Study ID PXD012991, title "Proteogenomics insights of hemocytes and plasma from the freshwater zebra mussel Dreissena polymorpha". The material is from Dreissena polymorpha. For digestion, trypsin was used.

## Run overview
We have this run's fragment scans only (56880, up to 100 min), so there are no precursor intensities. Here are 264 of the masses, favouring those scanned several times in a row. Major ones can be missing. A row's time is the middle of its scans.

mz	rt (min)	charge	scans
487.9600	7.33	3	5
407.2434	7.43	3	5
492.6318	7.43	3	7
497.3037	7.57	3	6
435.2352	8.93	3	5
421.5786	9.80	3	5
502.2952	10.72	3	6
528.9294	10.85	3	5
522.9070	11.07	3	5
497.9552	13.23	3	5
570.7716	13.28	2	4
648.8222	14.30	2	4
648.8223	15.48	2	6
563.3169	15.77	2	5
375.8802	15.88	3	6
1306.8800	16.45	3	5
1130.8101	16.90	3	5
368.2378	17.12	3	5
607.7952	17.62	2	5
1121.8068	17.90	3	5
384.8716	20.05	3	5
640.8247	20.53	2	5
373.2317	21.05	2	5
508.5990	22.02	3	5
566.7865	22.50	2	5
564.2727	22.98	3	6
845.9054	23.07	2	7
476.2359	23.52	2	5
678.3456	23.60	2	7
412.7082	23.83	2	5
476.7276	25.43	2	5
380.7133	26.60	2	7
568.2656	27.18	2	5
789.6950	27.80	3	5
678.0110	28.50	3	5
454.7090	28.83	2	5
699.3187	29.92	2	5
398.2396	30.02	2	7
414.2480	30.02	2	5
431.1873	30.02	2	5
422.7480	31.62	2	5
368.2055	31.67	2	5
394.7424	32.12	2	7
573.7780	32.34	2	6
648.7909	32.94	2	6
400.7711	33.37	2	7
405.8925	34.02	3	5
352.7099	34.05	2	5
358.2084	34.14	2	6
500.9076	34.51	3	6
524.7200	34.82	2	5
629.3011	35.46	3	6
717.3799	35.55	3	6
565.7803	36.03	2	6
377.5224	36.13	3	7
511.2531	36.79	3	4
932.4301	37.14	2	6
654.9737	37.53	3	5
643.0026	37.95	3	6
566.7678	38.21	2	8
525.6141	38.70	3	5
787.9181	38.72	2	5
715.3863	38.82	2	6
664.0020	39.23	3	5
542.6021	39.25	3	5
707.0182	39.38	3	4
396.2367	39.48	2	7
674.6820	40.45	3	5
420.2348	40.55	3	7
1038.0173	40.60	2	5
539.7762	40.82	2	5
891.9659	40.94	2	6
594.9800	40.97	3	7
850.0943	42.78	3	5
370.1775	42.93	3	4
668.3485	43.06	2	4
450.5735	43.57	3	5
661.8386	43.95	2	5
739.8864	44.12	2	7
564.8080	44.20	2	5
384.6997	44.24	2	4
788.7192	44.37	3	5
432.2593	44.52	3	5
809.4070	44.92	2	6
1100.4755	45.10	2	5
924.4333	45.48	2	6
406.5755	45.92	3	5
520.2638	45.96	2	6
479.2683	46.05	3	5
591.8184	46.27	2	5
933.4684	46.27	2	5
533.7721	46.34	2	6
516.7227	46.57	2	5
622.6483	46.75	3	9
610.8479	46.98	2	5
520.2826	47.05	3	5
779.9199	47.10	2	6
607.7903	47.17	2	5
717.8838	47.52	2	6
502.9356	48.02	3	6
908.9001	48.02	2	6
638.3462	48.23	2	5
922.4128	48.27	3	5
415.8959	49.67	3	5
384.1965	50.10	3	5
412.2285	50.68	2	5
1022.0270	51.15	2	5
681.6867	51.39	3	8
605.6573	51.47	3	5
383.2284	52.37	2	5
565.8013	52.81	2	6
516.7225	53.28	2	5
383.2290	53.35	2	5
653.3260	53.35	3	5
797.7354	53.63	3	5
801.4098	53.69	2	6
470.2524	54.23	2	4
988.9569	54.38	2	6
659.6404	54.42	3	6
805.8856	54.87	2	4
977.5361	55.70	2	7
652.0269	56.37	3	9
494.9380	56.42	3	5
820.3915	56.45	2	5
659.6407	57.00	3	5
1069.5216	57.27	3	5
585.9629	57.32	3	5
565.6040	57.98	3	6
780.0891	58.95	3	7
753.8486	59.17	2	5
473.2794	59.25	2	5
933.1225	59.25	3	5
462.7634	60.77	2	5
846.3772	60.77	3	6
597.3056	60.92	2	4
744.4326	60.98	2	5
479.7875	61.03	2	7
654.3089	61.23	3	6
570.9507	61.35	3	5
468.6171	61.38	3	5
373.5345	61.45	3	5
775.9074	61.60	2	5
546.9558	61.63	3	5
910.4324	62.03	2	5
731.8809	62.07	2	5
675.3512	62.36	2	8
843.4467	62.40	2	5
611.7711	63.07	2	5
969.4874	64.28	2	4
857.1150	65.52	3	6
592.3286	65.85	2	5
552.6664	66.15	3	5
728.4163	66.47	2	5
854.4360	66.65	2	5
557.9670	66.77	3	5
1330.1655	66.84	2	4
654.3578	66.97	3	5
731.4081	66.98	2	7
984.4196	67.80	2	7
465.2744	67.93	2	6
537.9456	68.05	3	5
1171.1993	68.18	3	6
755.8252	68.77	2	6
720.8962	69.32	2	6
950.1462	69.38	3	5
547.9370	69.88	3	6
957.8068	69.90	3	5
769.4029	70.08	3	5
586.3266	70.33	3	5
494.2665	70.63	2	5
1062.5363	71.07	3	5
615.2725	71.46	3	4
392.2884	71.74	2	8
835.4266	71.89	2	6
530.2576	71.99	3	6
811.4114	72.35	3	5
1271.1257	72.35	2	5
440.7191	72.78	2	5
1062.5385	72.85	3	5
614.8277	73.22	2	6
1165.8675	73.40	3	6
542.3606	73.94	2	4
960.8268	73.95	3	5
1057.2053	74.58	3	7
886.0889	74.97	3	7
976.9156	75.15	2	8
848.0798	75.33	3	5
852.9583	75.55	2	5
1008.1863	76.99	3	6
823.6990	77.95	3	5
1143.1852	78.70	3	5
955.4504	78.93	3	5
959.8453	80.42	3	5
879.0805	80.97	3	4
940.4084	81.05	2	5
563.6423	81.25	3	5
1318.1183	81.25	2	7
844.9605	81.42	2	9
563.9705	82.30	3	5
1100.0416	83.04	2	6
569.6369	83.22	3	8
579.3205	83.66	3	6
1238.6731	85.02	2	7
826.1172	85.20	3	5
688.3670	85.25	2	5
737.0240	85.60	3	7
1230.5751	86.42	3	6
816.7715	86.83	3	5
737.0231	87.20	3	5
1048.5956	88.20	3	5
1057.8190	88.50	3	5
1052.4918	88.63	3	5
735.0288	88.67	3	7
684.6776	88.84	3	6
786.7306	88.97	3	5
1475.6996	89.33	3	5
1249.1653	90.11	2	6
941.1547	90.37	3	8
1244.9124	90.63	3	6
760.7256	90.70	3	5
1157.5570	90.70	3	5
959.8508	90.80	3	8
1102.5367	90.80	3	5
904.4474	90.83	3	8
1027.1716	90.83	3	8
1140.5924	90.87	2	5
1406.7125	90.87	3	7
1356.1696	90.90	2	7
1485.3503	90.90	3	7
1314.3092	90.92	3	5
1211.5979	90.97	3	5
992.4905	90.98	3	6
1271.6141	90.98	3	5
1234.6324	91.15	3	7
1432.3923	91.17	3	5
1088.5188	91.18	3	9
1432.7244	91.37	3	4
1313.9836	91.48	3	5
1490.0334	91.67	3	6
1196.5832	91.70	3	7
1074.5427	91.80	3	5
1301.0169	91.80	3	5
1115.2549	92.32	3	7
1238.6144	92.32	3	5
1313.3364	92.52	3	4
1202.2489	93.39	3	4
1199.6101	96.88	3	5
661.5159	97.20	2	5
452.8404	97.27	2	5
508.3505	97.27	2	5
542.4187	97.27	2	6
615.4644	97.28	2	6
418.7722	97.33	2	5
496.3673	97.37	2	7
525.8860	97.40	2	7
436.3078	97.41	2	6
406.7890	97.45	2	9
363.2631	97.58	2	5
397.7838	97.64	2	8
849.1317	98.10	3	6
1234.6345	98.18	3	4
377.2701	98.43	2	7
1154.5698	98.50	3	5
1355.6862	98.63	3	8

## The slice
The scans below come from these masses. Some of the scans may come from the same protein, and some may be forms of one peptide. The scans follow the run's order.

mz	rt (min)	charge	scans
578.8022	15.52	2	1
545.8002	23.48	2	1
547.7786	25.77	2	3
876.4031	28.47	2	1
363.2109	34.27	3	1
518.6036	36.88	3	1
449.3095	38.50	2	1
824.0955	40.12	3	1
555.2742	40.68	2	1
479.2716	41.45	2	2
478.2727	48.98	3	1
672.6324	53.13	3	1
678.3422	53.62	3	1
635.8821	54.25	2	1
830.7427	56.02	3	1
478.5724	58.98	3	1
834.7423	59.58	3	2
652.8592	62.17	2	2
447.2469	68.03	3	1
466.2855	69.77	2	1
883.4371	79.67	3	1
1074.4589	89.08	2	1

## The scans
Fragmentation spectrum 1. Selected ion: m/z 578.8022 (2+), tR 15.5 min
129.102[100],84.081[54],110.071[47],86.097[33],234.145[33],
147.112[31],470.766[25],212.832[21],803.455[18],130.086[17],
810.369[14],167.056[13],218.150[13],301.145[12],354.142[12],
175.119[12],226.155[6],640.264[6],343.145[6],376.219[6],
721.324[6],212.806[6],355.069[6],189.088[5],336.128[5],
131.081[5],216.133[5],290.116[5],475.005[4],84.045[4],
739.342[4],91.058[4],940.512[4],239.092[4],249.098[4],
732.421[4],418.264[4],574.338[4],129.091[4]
Peaks accounted for: y1 147.112 | y2 234.145 | y4 418.264 | y7 732.421 | y8 803.455 | y9 940.512 | y9²⁺ 470.766 | b3 354.142 | b6 640.264 | b7 739.342 | b8 810.369 | y1-H2O 129.102 | y1-NH3 130.086 | y2-H2O 216.133 | b3-H2O 336.128 | b7-H2O 721.324 | a2 189.088 | Imm-E-H2O 84.045 | Imm-K-NH3 84.081 | Imm-L/I 86.097 | Imm-H 110.071
Sequence: SEHAQSVAISK
Confidence in the match: high, 99%
Source protein: MCM3-like winged helix domain-containing protein (DPMN_068946, A0A9D3YYI4)

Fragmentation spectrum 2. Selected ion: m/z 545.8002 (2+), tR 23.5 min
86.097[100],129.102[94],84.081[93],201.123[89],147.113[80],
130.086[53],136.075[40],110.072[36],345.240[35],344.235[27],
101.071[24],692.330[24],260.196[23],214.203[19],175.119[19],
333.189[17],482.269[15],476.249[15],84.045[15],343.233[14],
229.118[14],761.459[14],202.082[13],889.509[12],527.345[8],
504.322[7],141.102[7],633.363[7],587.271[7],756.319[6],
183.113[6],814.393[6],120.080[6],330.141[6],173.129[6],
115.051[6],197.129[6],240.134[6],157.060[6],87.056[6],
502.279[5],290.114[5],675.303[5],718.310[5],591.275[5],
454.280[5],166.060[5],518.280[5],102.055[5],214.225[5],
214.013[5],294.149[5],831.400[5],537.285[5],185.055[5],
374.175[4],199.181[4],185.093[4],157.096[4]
Peaks accounted for: y1 147.113 | y2 260.196 | y4 504.322 | y5 633.363 | y6 761.459 | y7 889.509 | y8²⁺ 502.279 | b2 202.082 | b3 330.141 | b5 587.271 | b6 718.310 | b7 831.400 | y1-H2O 129.102 | y1-NH3 130.086 | b2-NH3 185.055 | parent-NH3²⁺ 537.285 | int. EML 374.175 | Imm-E-H2O 84.045 | Imm-K-NH3 84.081 | Imm-L/I 86.097 | Imm-N 87.056 | Imm-Q 101.071 | Imm-E 102.055
Sequence: SNQKEMLLK
Confidence in the match: high, 99%
Source protein: Uncharacterized protein (DPMN_116263, A0A9D4QTE2)

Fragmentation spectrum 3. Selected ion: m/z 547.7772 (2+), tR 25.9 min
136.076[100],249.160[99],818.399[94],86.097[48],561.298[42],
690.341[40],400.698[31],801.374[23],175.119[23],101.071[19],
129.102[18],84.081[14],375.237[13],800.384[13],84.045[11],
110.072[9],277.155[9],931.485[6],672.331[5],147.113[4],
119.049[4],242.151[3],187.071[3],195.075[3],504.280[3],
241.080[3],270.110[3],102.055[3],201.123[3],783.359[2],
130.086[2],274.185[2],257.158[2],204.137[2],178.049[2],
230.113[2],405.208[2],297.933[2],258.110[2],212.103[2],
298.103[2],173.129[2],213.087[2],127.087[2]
Peaks accounted for: y1 175.119 | y2 274.185 | y3 375.237 | y4 504.280 | y5 561.298 | y6 690.341 | y7 818.399 | y8 931.485 | b2 277.155 | b3 405.208 | y2-NH3 257.158 | y6-H2O 672.331 | y7-H2O 800.384 | y7-NH3 801.374 | y7-H2O²⁺ 400.698 | a2 249.160 | int. TV-CO 173.129 | int. EG 187.071 | int. TV 201.123 | int. QE-CO 230.113 | int. IQ 242.151 | int. QE 258.110 | Imm-E-H2O 84.045 | Imm-L/I 86.097 | Imm-Q 101.071 | Imm-E 102.055 | Imm-Y 136.076
Sequence: YIQEGETVR
Confidence in the match: high, 99%
Source protein: Uncharacterized protein (DPMN_116263, A0A9D4QTE2)

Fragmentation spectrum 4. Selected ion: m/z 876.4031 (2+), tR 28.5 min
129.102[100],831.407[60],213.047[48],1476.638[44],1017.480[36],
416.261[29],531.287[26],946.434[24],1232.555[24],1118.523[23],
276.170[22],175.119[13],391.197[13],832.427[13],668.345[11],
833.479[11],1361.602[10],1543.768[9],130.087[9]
Peaks accounted for: y1 175.119 | y3 416.261 | y4 531.287 | y5 668.345 | y6 831.407 | y7 946.434 | y8 1017.480 | y9 1118.523 | y10 1232.555 | y11 1361.602 | y12 1476.638 | b2 276.170 | b3 391.197
Sequence: FKDENTADYHDLQR
Confidence in the match: high, 99%
Source protein: Uncharacterized protein (DPMN_116263, A0A9D4QTE2)

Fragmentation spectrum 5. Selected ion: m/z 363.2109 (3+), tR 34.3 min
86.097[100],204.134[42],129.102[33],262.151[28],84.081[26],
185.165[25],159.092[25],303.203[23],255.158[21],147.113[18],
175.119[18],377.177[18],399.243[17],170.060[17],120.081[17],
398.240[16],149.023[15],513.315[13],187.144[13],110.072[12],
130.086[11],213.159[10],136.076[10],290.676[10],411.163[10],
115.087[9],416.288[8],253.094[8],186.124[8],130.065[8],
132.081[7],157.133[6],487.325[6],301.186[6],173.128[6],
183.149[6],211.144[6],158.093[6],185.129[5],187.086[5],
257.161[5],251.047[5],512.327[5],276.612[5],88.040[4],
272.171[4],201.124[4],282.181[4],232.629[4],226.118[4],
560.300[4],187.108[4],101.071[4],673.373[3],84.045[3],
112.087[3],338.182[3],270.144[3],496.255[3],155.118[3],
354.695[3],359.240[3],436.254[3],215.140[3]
Peaks accounted for: y1 147.113 | y2 204.134 | y3 303.203 | y4 416.288 | y5 487.325 | y1-H2O 129.102 | y1-NH3 130.086 | y2-H2O 186.124 | y2-NH3 187.108 | int. PLA 282.181 | Imm-K-NH3 84.081 | Imm-L/I 86.097 | Imm-D 88.040
Sequence: M[Oxidation]DKPLALVGK
Confidence in the match: high, 99%
Source protein: Cytosol aminopeptidase (DPMN_167154, A0A9D4IYI9)

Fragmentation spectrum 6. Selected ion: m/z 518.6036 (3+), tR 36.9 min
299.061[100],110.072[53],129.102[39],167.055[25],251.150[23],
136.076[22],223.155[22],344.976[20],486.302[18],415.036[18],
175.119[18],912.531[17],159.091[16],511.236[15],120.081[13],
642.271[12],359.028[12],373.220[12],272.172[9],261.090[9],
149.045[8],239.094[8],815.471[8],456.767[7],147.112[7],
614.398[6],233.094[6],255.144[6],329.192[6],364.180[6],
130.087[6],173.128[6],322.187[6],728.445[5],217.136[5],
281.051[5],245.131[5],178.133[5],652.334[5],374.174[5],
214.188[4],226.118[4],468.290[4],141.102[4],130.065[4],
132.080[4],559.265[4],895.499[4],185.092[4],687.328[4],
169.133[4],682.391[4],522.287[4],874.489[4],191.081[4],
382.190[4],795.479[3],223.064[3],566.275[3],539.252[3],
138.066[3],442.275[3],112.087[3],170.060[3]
Peaks accounted for: y1 175.119 | y2 272.172 | y3 373.220 | y4 486.302 | y5 614.398 | y6 728.445 | y7 815.471 | y8 912.531 | y8²⁺ 456.767 | y9²⁺ 522.287 | y11²⁺ 652.334 | b2 251.150 | b3 382.190 | b4 511.236 | b5 642.271 | y2-NH3 255.144 | y4-H2O 468.290 | y8-NH3 895.499 | b3-H2O 364.180 | a2 223.155 | int. LME 374.174 | Imm-H 110.072 | Imm-R-NH3 112.087
Sequence: HLMEMPSNKLTPR
Confidence in the match: high, 99%
Source protein: Cytosol aminopeptidase (DPMN_167154, A0A9D4IYI9)

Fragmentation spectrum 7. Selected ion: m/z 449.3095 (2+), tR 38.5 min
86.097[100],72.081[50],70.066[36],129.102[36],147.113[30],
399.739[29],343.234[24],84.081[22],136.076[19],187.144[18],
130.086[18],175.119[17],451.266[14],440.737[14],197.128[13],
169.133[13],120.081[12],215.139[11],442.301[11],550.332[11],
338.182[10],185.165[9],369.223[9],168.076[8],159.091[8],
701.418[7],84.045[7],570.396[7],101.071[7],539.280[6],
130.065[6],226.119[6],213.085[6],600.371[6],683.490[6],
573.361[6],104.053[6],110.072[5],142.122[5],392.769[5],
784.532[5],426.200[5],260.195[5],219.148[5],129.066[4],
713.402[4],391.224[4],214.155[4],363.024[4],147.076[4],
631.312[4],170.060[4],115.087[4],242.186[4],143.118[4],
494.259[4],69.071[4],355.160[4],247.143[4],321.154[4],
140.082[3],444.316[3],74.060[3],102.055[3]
Peaks accounted for: y1 147.113 | y3 343.234 | y4 442.301 | y5 570.396 | y6 683.490 | y7 784.532 | y7²⁺ 392.769 | b2 215.139 | y1-H2O 129.102 | y1-NH3 130.086 | b2-H2O 197.128 | a2 187.144 | int. IK 242.186 | Imm-P 70.066 | Imm-V 72.081 | Imm-T 74.060 | Imm-K-NH3 84.081 | Imm-L/I 86.097
Sequence: ITIKVPVK
Confidence in the match: high, 99%
Source protein: Uncharacterized protein (DPMN_116263, A0A9D4QTE2)

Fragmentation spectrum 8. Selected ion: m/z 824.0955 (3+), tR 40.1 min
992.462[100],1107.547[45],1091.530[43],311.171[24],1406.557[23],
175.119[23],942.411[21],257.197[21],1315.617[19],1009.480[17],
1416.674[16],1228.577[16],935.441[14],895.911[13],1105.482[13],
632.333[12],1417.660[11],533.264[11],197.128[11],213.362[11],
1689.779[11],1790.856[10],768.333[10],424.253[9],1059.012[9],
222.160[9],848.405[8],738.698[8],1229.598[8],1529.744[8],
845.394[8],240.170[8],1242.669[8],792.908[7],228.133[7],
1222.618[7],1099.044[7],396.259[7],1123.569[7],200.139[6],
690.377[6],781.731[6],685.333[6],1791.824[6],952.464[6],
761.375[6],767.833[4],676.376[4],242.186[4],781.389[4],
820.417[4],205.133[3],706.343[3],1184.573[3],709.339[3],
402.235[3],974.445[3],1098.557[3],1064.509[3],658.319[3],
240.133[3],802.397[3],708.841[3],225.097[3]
Peaks accounted for: y1 175.119 | y5 533.264 | y6 632.333 | y7 761.375 | y8 848.405 | y9 935.441 | y10 992.462 | y11 1091.530 | y12 1228.577 | y13 1315.617 | y13²⁺ 658.319 | y14 1416.674 | y14²⁺ 708.841 | y15 1529.744 | y16 1689.779 | y16²⁺ 845.394 | y17 1790.856 | y17²⁺ 895.911 | y18²⁺ 952.464 | y19²⁺ 1009.480 | y20²⁺ 1059.012 | y20³⁺ 706.343 | y21²⁺ 1107.547 | y21³⁺ 738.698 | y22³⁺ 781.389 | b2 257.197 | b11 1242.669 | b12²⁺ 690.377 | y10-H2O 974.445 | y21-H2O²⁺ 1098.557 | y21-NH3²⁺ 1099.044 | b2-NH3 240.170 | int. PV 197.128 | int. NL-CO 200.139 | int. SH 225.097 | int. NL 228.133 | int. PVN 311.171 | int. PVNL 424.253 | int. PVNLTC[Carbamidomethyl] 685.333 | y14²⁺ iso1 709.339 | y22³⁺ iso1 781.731
Sequence: KKPVNLTC[Carbamidomethyl]LTSHVGSSEVGSVDR
Confidence in the match: high, 99%
Source protein: Cytosol aminopeptidase (DPMN_167154, A0A9D4IYI9)

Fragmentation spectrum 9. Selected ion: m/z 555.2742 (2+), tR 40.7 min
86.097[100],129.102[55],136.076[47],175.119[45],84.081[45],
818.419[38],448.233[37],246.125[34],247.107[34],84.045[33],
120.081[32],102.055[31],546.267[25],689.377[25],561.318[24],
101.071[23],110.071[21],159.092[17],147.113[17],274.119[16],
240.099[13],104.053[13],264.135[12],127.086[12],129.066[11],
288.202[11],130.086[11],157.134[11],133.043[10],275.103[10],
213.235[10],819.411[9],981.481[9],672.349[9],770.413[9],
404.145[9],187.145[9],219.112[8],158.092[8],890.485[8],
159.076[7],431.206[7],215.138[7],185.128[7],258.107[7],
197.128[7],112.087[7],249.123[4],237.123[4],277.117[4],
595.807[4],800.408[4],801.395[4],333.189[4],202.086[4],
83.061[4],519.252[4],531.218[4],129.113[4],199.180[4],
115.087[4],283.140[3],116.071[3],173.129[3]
Peaks accounted for: y1 175.119 | y2 288.202 | y3 448.233 | y4 561.318 | y5 689.377 | y6 818.419 | y7 981.481 | y1-NH3 158.092 | y3-NH3 431.206 | y5-NH3 672.349 | y6-H2O 800.408 | y6-NH3 801.395 | b2-H2O 274.119 | b2-NH3 275.103 | b3-NH3 404.145 | b4-H2O 531.218 | a1 101.071 | a2 264.135 | parent-H2O²⁺ 546.267 | int. EQ-H2O 240.099 | int. EQ 258.107 | Imm-E-H2O 84.045 | Imm-L/I 86.097 | Imm-E 102.055 | Imm-R-NH3 112.087 | Imm-R 129.113 | Imm-C(cam) 133.043 | Imm-Y 136.076
Sequence: QYEQIC[Carbamidomethyl]IR
Confidence in the match: high, 99%
Source protein: ADP-ribosylation factor-like protein 6-interacting protein 1 (DPMN_037026, A0A9D4MCL1)

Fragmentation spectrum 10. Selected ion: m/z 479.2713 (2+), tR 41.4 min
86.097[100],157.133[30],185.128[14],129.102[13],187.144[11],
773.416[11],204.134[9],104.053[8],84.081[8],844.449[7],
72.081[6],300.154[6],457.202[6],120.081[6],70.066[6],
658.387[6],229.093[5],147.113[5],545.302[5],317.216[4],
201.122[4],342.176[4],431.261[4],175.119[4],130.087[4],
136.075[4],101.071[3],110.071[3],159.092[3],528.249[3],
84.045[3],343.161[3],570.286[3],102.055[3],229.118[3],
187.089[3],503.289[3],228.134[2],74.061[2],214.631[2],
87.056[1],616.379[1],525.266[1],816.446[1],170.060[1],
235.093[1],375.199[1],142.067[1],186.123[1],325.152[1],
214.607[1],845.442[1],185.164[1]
Peaks accounted for: y1 147.113 | y2 204.134 | y3 317.216 | y4 431.261 | y5 545.302 | y6 658.387 | y7 773.416 | y8 844.449 | b2 185.128 | b3 300.154 | y1-H2O 129.102 | y1-NH3 130.087 | y2-H2O 186.123 | a2 157.133 | int. DL-CO 201.122 | int. LN 228.134 | int. NN 229.093 | int. DL 229.118 | int. LNN 342.176 | int. DLN 343.161 | int. DLNN 457.202 | Imm-K-NH3 84.081 | Imm-L/I 86.097 | Imm-N 87.056
Sequence: LADLNNIGK
Confidence in the match: high, 99%
Source protein: Cytosol aminopeptidase (DPMN_167154, A0A9D4IYI9)

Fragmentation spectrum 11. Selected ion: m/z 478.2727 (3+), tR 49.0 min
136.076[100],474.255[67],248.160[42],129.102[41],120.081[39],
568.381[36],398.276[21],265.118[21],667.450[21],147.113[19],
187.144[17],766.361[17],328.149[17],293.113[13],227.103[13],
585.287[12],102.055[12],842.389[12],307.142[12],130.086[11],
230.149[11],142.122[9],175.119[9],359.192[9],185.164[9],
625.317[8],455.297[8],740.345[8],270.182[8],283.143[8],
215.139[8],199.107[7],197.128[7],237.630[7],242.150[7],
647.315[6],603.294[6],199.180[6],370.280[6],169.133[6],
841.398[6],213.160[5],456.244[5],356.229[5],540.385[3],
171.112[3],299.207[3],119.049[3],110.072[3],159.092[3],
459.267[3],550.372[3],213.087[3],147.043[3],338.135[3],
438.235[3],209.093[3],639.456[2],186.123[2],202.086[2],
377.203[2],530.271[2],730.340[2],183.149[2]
Peaks accounted for: y1 147.113 | y2 248.160 | y3 377.203 | y4 474.255 | y4²⁺ 237.630 | y5 603.294 | y6 766.361 | b2 186.123 | b3 299.207 | b4 398.276 | b6 568.381 | b7 667.450 | y1-H2O 129.102 | y1-NH3 130.086 | y2-H2O 230.149 | y3-H2O 359.192 | y4-H2O 456.244 | y5-H2O 585.287 | b6-H2O 550.372 | a4 370.280 | a6 540.385 | a7 639.456 | int. GL 171.112 | int. LV-CO 185.164 | int. EP-CO 199.107 | int. EP-H2O 209.093 | int. LV 213.160 | int. EP 227.103 | int. YE-CO 265.118 | int. GLV 270.182 | int. YE 293.113 | int. PET 328.149 | Imm-E 102.055 | Imm-Y 136.076
Sequence: KGLVLGVYEPETK
Confidence in the match: high, 98%
Source protein: Cytosol aminopeptidase (DPMN_167154, A0A9D4IYI9)

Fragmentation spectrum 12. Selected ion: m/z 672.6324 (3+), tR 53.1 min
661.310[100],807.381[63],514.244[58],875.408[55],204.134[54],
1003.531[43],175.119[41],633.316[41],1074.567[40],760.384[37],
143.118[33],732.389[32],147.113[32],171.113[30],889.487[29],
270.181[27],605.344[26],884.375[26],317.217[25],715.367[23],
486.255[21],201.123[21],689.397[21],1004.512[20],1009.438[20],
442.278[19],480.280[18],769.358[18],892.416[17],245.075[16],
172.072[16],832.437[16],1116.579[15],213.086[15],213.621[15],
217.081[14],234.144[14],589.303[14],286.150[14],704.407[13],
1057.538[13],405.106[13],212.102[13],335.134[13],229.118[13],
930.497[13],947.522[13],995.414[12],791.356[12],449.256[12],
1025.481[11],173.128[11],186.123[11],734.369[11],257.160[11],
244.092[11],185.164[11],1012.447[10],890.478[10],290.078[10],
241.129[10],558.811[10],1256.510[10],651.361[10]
Peaks accounted for: y1 147.113 | y2 204.134 | y3 317.217 | y4 480.280 | y6 769.358 | y7 884.375 | y8 1012.447 | y10 1256.510 | b2 286.150 | b4 514.244 | b5 661.310 | b6 760.384 | b7 875.408 | y2-H2O 186.123 | y8-NH3 995.414 | a5 633.316 | a6 732.389 | int. DC[Carbamidomethyl]E 405.106
Sequence: REPMFVDEQDC[Carbamidomethyl]EYLGK
Confidence in the match: high, 99%
Source protein: Uncharacterized protein (DPMN_116263, A0A9D4QTE2)

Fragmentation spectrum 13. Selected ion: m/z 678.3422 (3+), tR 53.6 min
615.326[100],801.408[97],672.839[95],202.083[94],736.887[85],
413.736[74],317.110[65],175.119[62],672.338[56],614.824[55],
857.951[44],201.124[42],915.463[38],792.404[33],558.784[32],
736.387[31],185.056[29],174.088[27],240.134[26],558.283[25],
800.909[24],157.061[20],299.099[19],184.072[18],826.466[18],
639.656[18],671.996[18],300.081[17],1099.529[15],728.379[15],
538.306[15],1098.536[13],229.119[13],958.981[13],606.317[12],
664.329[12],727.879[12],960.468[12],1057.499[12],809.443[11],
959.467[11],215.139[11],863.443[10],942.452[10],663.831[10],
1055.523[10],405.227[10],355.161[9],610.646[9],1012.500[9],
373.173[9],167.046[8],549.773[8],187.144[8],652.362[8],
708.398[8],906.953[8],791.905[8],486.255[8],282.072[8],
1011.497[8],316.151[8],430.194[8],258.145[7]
Peaks accounted for: y4 538.306 | y7 863.443 | y17²⁺ 960.468 | b9 942.452 | b10 1057.499 | parent-H2O³⁺ 672.338
Sequence: LGGSERDVQDITSHPFFK
Confidence in the match: fairly high, 90%
Source protein: non-specific serine/threonine protein kinase (DPMN_097458, A0A9D4LBT6)

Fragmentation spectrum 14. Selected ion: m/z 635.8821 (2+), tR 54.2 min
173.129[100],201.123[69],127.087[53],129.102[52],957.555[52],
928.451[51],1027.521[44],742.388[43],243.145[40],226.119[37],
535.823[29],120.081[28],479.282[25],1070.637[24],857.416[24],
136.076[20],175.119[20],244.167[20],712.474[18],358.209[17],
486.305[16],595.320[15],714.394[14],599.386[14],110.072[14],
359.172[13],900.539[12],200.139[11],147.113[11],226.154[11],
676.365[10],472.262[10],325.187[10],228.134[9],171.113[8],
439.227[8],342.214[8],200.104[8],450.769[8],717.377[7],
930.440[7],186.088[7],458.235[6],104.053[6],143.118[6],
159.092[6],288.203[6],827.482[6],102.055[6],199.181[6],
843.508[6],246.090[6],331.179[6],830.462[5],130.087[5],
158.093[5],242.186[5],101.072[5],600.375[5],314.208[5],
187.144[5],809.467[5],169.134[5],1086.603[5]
Peaks accounted for: y1 147.113 | y2 244.167 | y3 358.209 | y4 486.305 | y5 599.386 | y6 712.474 | y7 843.508 | y8 900.539 | y8²⁺ 450.769 | y9 957.555 | y9²⁺ 479.282 | y10 1070.637 | y10²⁺ 535.823 | b2 201.123 | b3 314.208 | y1-H2O 129.102 | y1-NH3 130.087 | y2-H2O 226.154 | a2 173.129 | int. LGG 228.134 | int. GGM 246.090 | int. LGGM 359.172 | Imm-M 104.053
Sequence: SLLGGMLIKNPK
Confidence in the match: high, 99%
Source protein: non-specific serine/threonine protein kinase (DPMN_097458, A0A9D4LBT6)

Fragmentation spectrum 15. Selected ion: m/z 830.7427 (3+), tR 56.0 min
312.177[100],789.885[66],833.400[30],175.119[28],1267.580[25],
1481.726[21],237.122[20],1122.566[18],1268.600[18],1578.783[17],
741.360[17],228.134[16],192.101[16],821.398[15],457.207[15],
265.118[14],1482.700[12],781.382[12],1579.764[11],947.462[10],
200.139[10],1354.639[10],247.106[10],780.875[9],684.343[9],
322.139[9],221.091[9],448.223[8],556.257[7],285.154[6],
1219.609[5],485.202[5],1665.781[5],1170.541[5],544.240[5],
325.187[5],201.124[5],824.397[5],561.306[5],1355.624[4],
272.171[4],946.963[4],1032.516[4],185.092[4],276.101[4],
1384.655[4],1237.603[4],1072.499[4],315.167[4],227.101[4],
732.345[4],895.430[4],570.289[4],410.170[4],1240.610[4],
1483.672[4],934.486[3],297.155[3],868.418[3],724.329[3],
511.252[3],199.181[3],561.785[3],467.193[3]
Peaks accounted for: y1 175.119 | y2 312.177 | y5 684.343 | y6 821.398 | y7 934.486 | y9 1122.566 | y9²⁺ 561.785 | y10 1237.603 | y11 1384.655 | y12 1481.726 | y12²⁺ 741.360 | y13 1578.783 | y13²⁺ 789.885 | y14 1665.781 | y14²⁺ 833.400 | y16²⁺ 946.963 | b2 265.118 | b4 485.202 | b18²⁺ 1032.516 | y12-H2O²⁺ 732.345 | y13-H2O²⁺ 780.875 | y13-NH3²⁺ 781.382 | y14-H2O²⁺ 824.397 | b2-H2O 247.106 | b3-H2O 410.170 | b4-H2O 467.193 | b8-NH3 895.430 | a2 237.122 | a4 457.207 | int. SP 185.092 | int. IN-CO 200.139 | int. IS 201.124 | int. YG 221.091 | int. IN 228.134 | int. GIN 285.154 | int. NIS-H2O 297.155 | int. NIS 315.167 | int. TYG 322.139 | int. PPFDS 544.240
Sequence: YTYGINISPPFDSTIHKEDHR
Confidence in the match: high, 99%
Source protein: Uncharacterized protein (DPMN_116263, A0A9D4QTE2)

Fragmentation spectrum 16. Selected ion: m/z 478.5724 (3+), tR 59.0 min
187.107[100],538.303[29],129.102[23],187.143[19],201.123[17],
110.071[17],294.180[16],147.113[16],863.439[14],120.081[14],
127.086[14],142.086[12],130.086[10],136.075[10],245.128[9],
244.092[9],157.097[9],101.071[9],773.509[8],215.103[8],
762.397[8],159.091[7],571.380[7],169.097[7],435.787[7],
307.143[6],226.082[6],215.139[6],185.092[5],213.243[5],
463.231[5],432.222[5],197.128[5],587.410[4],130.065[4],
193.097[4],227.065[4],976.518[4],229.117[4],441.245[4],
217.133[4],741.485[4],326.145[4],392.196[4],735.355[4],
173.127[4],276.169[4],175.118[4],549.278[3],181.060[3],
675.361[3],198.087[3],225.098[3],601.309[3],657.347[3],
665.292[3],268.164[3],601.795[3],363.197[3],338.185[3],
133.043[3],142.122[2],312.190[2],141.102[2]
Peaks accounted for: y1 147.113 | y2 294.180 | y3 441.245 | y4 538.303 | y5 675.361 | y5²⁺ 338.185 | y6 762.397 | y7 863.439 | y7²⁺ 432.222 | y8 976.518 | b2 215.103 | y1-H2O 129.102 | y1-NH3 130.086 | y2-H2O 276.169 | y10-H2O²⁺ 601.309 | y10-NH3²⁺ 601.795 | a2 187.107 | int. IT-CO 187.143 | int. IT-H2O 197.128 | int. DI-CO 201.123 | int. IT 215.139 | int. PF-CO 217.133 | int. SH 225.098 | int. DI 229.117 | int. QD 244.092 | int. PF 245.128 | int. TSH 326.145 | int. PFF 392.196 | Imm-Q 101.071 | Imm-H 110.071 | Imm-F 120.081
Sequence: DVQDITSHPFFK
Confidence in the match: high, 99%
Source protein: non-specific serine/threonine protein kinase (DPMN_097458, A0A9D4LBT6)

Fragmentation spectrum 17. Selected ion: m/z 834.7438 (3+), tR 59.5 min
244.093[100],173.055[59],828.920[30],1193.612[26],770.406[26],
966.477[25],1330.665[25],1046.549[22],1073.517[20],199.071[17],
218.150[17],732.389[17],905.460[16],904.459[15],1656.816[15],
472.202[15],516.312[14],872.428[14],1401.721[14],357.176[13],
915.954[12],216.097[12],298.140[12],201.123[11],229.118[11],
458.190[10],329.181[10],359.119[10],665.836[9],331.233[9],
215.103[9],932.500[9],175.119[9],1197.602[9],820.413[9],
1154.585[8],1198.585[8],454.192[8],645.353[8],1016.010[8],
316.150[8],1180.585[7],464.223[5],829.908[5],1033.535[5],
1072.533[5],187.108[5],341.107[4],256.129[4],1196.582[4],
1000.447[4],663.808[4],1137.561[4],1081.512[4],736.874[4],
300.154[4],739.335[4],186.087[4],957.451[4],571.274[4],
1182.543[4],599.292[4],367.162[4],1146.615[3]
Peaks accounted for: y2 218.150 | y3 331.233 | y5 516.312 | y6 645.353 | y7 732.389 | y9 932.500 | y10 1046.549 | y11 1193.612 | y12 1330.665 | y12²⁺ 665.836 | y13 1401.721 | y14²⁺ 736.874 | y16 1656.816 | y16²⁺ 828.920 | y17²⁺ 872.428 | y18²⁺ 915.954 | y19²⁺ 966.477 | y20²⁺ 1016.010 | y21²⁺ 1073.517 | b2 173.055 | b3 244.093 | b4 357.176 | b5 472.202 | b6 571.274 | y2-NH3 201.123 | y16-NH3²⁺ 820.413 | b5-H2O 454.192 | a3 216.097 | a4 329.181 | int. GQ 186.087 | int. DV-CO 187.108 | int. DV 215.103 | int. ID 229.118 | int. PSA 256.129 | int. DVT-H2O 298.140 | int. AID 300.154 | int. DVT 316.150 | int. PSAAH 464.223
Sequence: DGAIDVTSSPSAAHFNSLSEGQLAK
Confidence in the match: high, 99%
Source protein: Cytosol aminopeptidase (DPMN_167154, A0A9D4IYI9)

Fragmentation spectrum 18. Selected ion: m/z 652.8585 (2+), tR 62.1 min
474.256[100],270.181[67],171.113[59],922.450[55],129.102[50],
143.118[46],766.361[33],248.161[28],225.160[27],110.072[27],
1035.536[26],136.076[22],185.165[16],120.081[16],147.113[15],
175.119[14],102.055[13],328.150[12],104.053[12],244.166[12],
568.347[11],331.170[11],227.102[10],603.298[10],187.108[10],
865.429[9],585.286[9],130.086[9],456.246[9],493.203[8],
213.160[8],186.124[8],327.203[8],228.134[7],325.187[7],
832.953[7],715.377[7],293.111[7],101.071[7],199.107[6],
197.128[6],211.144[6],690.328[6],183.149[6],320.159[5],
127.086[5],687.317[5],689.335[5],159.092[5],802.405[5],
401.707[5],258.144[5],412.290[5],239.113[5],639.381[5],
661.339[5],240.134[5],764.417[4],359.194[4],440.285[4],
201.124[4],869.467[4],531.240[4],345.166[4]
Compared with scan 11, this peptide measures about 128.09 Da lighter. Recurring here: that scan's y1, y2, y4, y5 and y6. Moved by the same mass: that scan's b3 to 171.113 (b2 here), b4 to 270.181 (b3 here), b6 to 440.285 (b5 here).
Peaks accounted for: y1 147.113 | y2 248.161 | y4 474.256 | y5 603.298 | y6 766.361 | y7 865.429 | y8 922.450 | y9 1035.536 | b2 171.113 | b3 270.181 | b5 440.285 | y1-H2O 129.102 | y1-NH3 130.086 | y3-H2O 359.194 | y4-H2O 456.246 | y5-H2O 585.286 | a2 143.118 | a5 412.290 | int. LV-CO 185.165 | int. EP-CO 199.107 | int. LV 213.160 | int. EP 227.102 | int. YE 293.111 | int. GVY 320.159 | int. PET 328.150 | Imm-E 102.055 | Imm-Y 136.076
Sequence: GLVLGVYEPETK
Confidence in the match: high, 99%
Source protein: Cytosol aminopeptidase (DPMN_167154, A0A9D4IYI9)

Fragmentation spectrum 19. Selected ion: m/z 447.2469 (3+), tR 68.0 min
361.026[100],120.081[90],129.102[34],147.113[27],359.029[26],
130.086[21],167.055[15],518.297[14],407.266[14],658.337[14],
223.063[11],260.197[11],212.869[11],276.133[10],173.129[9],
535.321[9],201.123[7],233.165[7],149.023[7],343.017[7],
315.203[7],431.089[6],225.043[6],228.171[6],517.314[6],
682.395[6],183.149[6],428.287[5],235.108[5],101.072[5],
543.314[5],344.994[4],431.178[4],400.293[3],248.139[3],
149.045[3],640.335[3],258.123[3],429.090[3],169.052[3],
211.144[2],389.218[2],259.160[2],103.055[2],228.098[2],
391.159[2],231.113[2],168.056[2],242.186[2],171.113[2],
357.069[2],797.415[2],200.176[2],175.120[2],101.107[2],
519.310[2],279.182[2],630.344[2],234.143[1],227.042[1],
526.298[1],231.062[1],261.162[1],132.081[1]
Peaks accounted for: y1 147.113 | y2 260.197 | y3 407.266 | y4 535.321 | y5 682.395 | y6 797.415 | b2 228.171 | b3 315.203 | b4 428.287 | b5 543.314 | b6 658.337 | y1-H2O 129.102 | y1-NH3 130.086 | y2-H2O 242.186 | y4-H2O 517.314 | y4-NH3 518.297 | b2-NH3 211.144 | b6-H2O 640.335 | a1 101.107 | a2 200.176 | a4 400.293 | a6 630.344 | int. SL-CO 173.129 | int. SL 201.123 | int. DD 231.062 | int. FL-CO 233.165 | int. FQ-CO 248.139 | int. FL 261.162 | int. FQ 276.133 | int. QFL 389.218 | int. DFQ 391.159 | int. SLDD 431.178 | Imm-Q 101.072 | Imm-F 120.081
Sequence: KVSLDDFQFLK
Confidence in the match: high, 99%
Source protein: non-specific serine/threonine protein kinase (DPMN_097458, A0A9D4LBT6)

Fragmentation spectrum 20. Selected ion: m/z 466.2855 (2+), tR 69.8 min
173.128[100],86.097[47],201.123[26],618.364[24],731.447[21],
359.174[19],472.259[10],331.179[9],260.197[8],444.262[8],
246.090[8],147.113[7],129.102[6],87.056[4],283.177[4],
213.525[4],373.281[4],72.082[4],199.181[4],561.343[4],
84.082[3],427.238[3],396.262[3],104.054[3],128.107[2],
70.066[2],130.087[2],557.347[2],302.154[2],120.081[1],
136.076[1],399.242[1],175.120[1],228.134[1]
Relative to scan 14, this peptide measures about 339.19 Da lighter. The peaks in common include that scan's b2 and y1. Shifted by that mass: that scan's y5 to 260.197 (y2 here), y6 to 373.281 (y3 here), y8 to 561.343 (y5 here), y9 to 618.364 (y6 here), y10 to 731.447 (y7 here).
Peaks accounted for: y1 147.113 | y2 260.197 | y3 373.281 | y5 561.343 | y6 618.364 | y7 731.447 | b2 201.123 | y1-H2O 129.102 | y1-NH3 130.087 | a2 173.128 | int. LGG 228.134 | int. GGM 246.090 | int. GML 302.154 | int. LGGM 359.174 | Imm-K-NH3 84.082 | Imm-L/I 86.097 | Imm-M 104.054
Sequence: SLLGGMLIK
Confidence in the match: high, 99%
Source protein: non-specific serine/threonine protein kinase (DPMN_097458, A0A9D4LBT6)

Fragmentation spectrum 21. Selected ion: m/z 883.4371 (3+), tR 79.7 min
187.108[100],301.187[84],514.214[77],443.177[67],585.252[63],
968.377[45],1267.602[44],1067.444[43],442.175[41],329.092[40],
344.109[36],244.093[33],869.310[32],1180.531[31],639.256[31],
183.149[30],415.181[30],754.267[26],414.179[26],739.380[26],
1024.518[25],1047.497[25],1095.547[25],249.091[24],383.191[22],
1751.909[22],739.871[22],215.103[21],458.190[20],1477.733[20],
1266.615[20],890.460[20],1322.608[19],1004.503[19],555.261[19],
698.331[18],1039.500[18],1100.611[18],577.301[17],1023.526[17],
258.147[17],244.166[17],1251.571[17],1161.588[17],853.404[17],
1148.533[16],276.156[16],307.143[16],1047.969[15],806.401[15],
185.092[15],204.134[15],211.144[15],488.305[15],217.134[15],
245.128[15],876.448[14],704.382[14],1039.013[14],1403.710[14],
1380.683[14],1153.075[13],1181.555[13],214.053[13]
Peaks accounted for: y2 276.156 | y4 488.305 | y6 704.382 | y7 890.460 | y8 1004.503 | y14 1751.909 | y14²⁺ 876.448 | y17²⁺ 1039.013 | y18²⁺ 1095.547 | y19²⁺ 1153.075 | b2 215.103 | b4 458.190 | y2-H2O 258.147 | a2 187.108
Sequence: DVQDITSHPFFKDINWTDLVEK at M+1
Confidence in the match: fairly high, 90%
Source protein: non-specific serine/threonine protein kinase (DPMN_097458, A0A9D4LBT6)

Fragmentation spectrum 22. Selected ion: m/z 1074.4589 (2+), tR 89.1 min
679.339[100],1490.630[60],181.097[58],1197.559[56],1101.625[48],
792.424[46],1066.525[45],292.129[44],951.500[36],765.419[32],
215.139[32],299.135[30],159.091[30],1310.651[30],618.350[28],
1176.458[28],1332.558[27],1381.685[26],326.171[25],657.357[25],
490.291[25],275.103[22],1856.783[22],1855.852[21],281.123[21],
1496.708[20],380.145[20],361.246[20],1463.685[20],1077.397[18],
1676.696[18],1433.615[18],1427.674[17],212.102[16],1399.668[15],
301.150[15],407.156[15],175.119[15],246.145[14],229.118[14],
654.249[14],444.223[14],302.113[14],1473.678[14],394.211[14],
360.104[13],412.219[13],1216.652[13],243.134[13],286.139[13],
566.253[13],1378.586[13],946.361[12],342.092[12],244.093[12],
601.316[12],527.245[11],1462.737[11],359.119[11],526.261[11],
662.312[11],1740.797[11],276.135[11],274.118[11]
Peaks accounted for: y1 175.119 | y5 654.249 | y7 946.361 | y8 1077.397 | y9 1176.458 | y11 1332.558 | y12 1433.615 | y13 1490.630 | y14 1676.696 | b3 286.139 | Imm-W 159.091
Sequence: AVDWWGTGVVMYEMMC[Carbamidomethyl]GR
Confidence in the match: high, 98%
Source protein: non-specific serine/threonine protein kinase (DPMN_097458, A0A9D4LBT6)
Another precursor seems to contribute: YQDDEDALMDWFQETIK (2+), giving b2 292.129 | y3 361.246 | b3 407.156 | y4 490.291 | y5 618.350 | y6 765.419 | y7 951.500 | y8 1066.525 | y9 1197.559 | y10 1310.651 | y11 1381.685 | y12 1496.708

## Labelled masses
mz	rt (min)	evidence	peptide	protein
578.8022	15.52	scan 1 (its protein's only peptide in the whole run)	SEHAQSVAISK	MCM3-like winged helix domain-containing protein (A0A9D3YYI4) (rests on one peptide)
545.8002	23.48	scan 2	SNQKEMLLK	Uncharacterized protein (A0A9D4QTE2)
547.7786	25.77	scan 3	YIQEGETVR	Uncharacterized protein (A0A9D4QTE2)
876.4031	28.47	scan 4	FKDENTADYHDLQR	Uncharacterized protein (A0A9D4QTE2)
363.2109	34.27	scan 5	M[Oxidation]DKPLALVGK	Cytosol aminopeptidase (A0A9D4IYI9)
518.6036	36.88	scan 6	HLMEMPSNKLTPR	Cytosol aminopeptidase (A0A9D4IYI9)
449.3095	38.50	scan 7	ITIKVPVK	Uncharacterized protein (A0A9D4QTE2)
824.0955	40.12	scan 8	KKPVNLTC[Carbamidomethyl]LTSHVGSSEVGSVDR	Cytosol aminopeptidase (A0A9D4IYI9)
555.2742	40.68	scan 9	QYEQIC[Carbamidomethyl]IR	ADP-ribosylation factor-like protein 6-interacting protein 1 (A0A9D4MCL1)
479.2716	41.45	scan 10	LADLNNIGK	Cytosol aminopeptidase (A0A9D4IYI9)
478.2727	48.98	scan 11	KGLVLGVYEPETK	Cytosol aminopeptidase (A0A9D4IYI9)
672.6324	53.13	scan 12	REPMFVDEQDC[Carbamidomethyl]EYLGK	Uncharacterized protein (A0A9D4QTE2)
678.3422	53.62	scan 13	LGGSERDVQDITSHPFFK	non-specific serine/threonine protein kinase (A0A9D4LBT6)
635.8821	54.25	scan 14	SLLGGMLIKNPK	non-specific serine/threonine protein kinase (A0A9D4LBT6)
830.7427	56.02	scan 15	YTYGINISPPFDSTIHKEDHR	Uncharacterized protein (A0A9D4QTE2)
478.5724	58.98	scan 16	DVQDITSHPFFK	non-specific serine/threonine protein kinase (A0A9D4LBT6)
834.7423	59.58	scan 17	DGAIDVTSSPSAAHFNSLSEGQLAK	Cytosol aminopeptidase (A0A9D4IYI9)
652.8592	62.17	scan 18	GLVLGVYEPETK	Cytosol aminopeptidase (A0A9D4IYI9)
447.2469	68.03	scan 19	KVSLDDFQFLK	non-specific serine/threonine protein kinase (A0A9D4LBT6)
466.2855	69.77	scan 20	SLLGGMLIK	non-specific serine/threonine protein kinase (A0A9D4LBT6)
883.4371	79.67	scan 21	DVQDITSHPFFKDINWTDLVEK at M+1	non-specific serine/threonine protein kinase (A0A9D4LBT6)
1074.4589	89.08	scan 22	AVDWWGTGVVMYEMMC[Carbamidomethyl]GR	non-specific serine/threonine protein kinase (A0A9D4LBT6)

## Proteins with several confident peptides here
- Scans 2, 3, 4, 7, 12 and 15: 6 peptides of Uncharacterized protein (DPMN_116263, A0A9D4QTE2). These scans cover residues 42-55, 72-79, 205-225, 241-249, 263-271 and 278-293 of its 338 residues.
- Scans 5, 6, 8, 10, 11, 17 and 18: 7 peptides of Cytosol aminopeptidase (DPMN_167154, A0A9D4IYI9). These scans cover residues 3-40, 143-165, 185-197, 256-265 and 430-438 of its 505 residues.
- Scans 13, 14, 16, 19, 20, 21 and 22: 7 peptides of non-specific serine/threonine protein kinase (DPMN_097458, A0A9D4LBT6). These scans cover residues 131-141, 315-332, 364-375 and 378-405 of its 486 residues.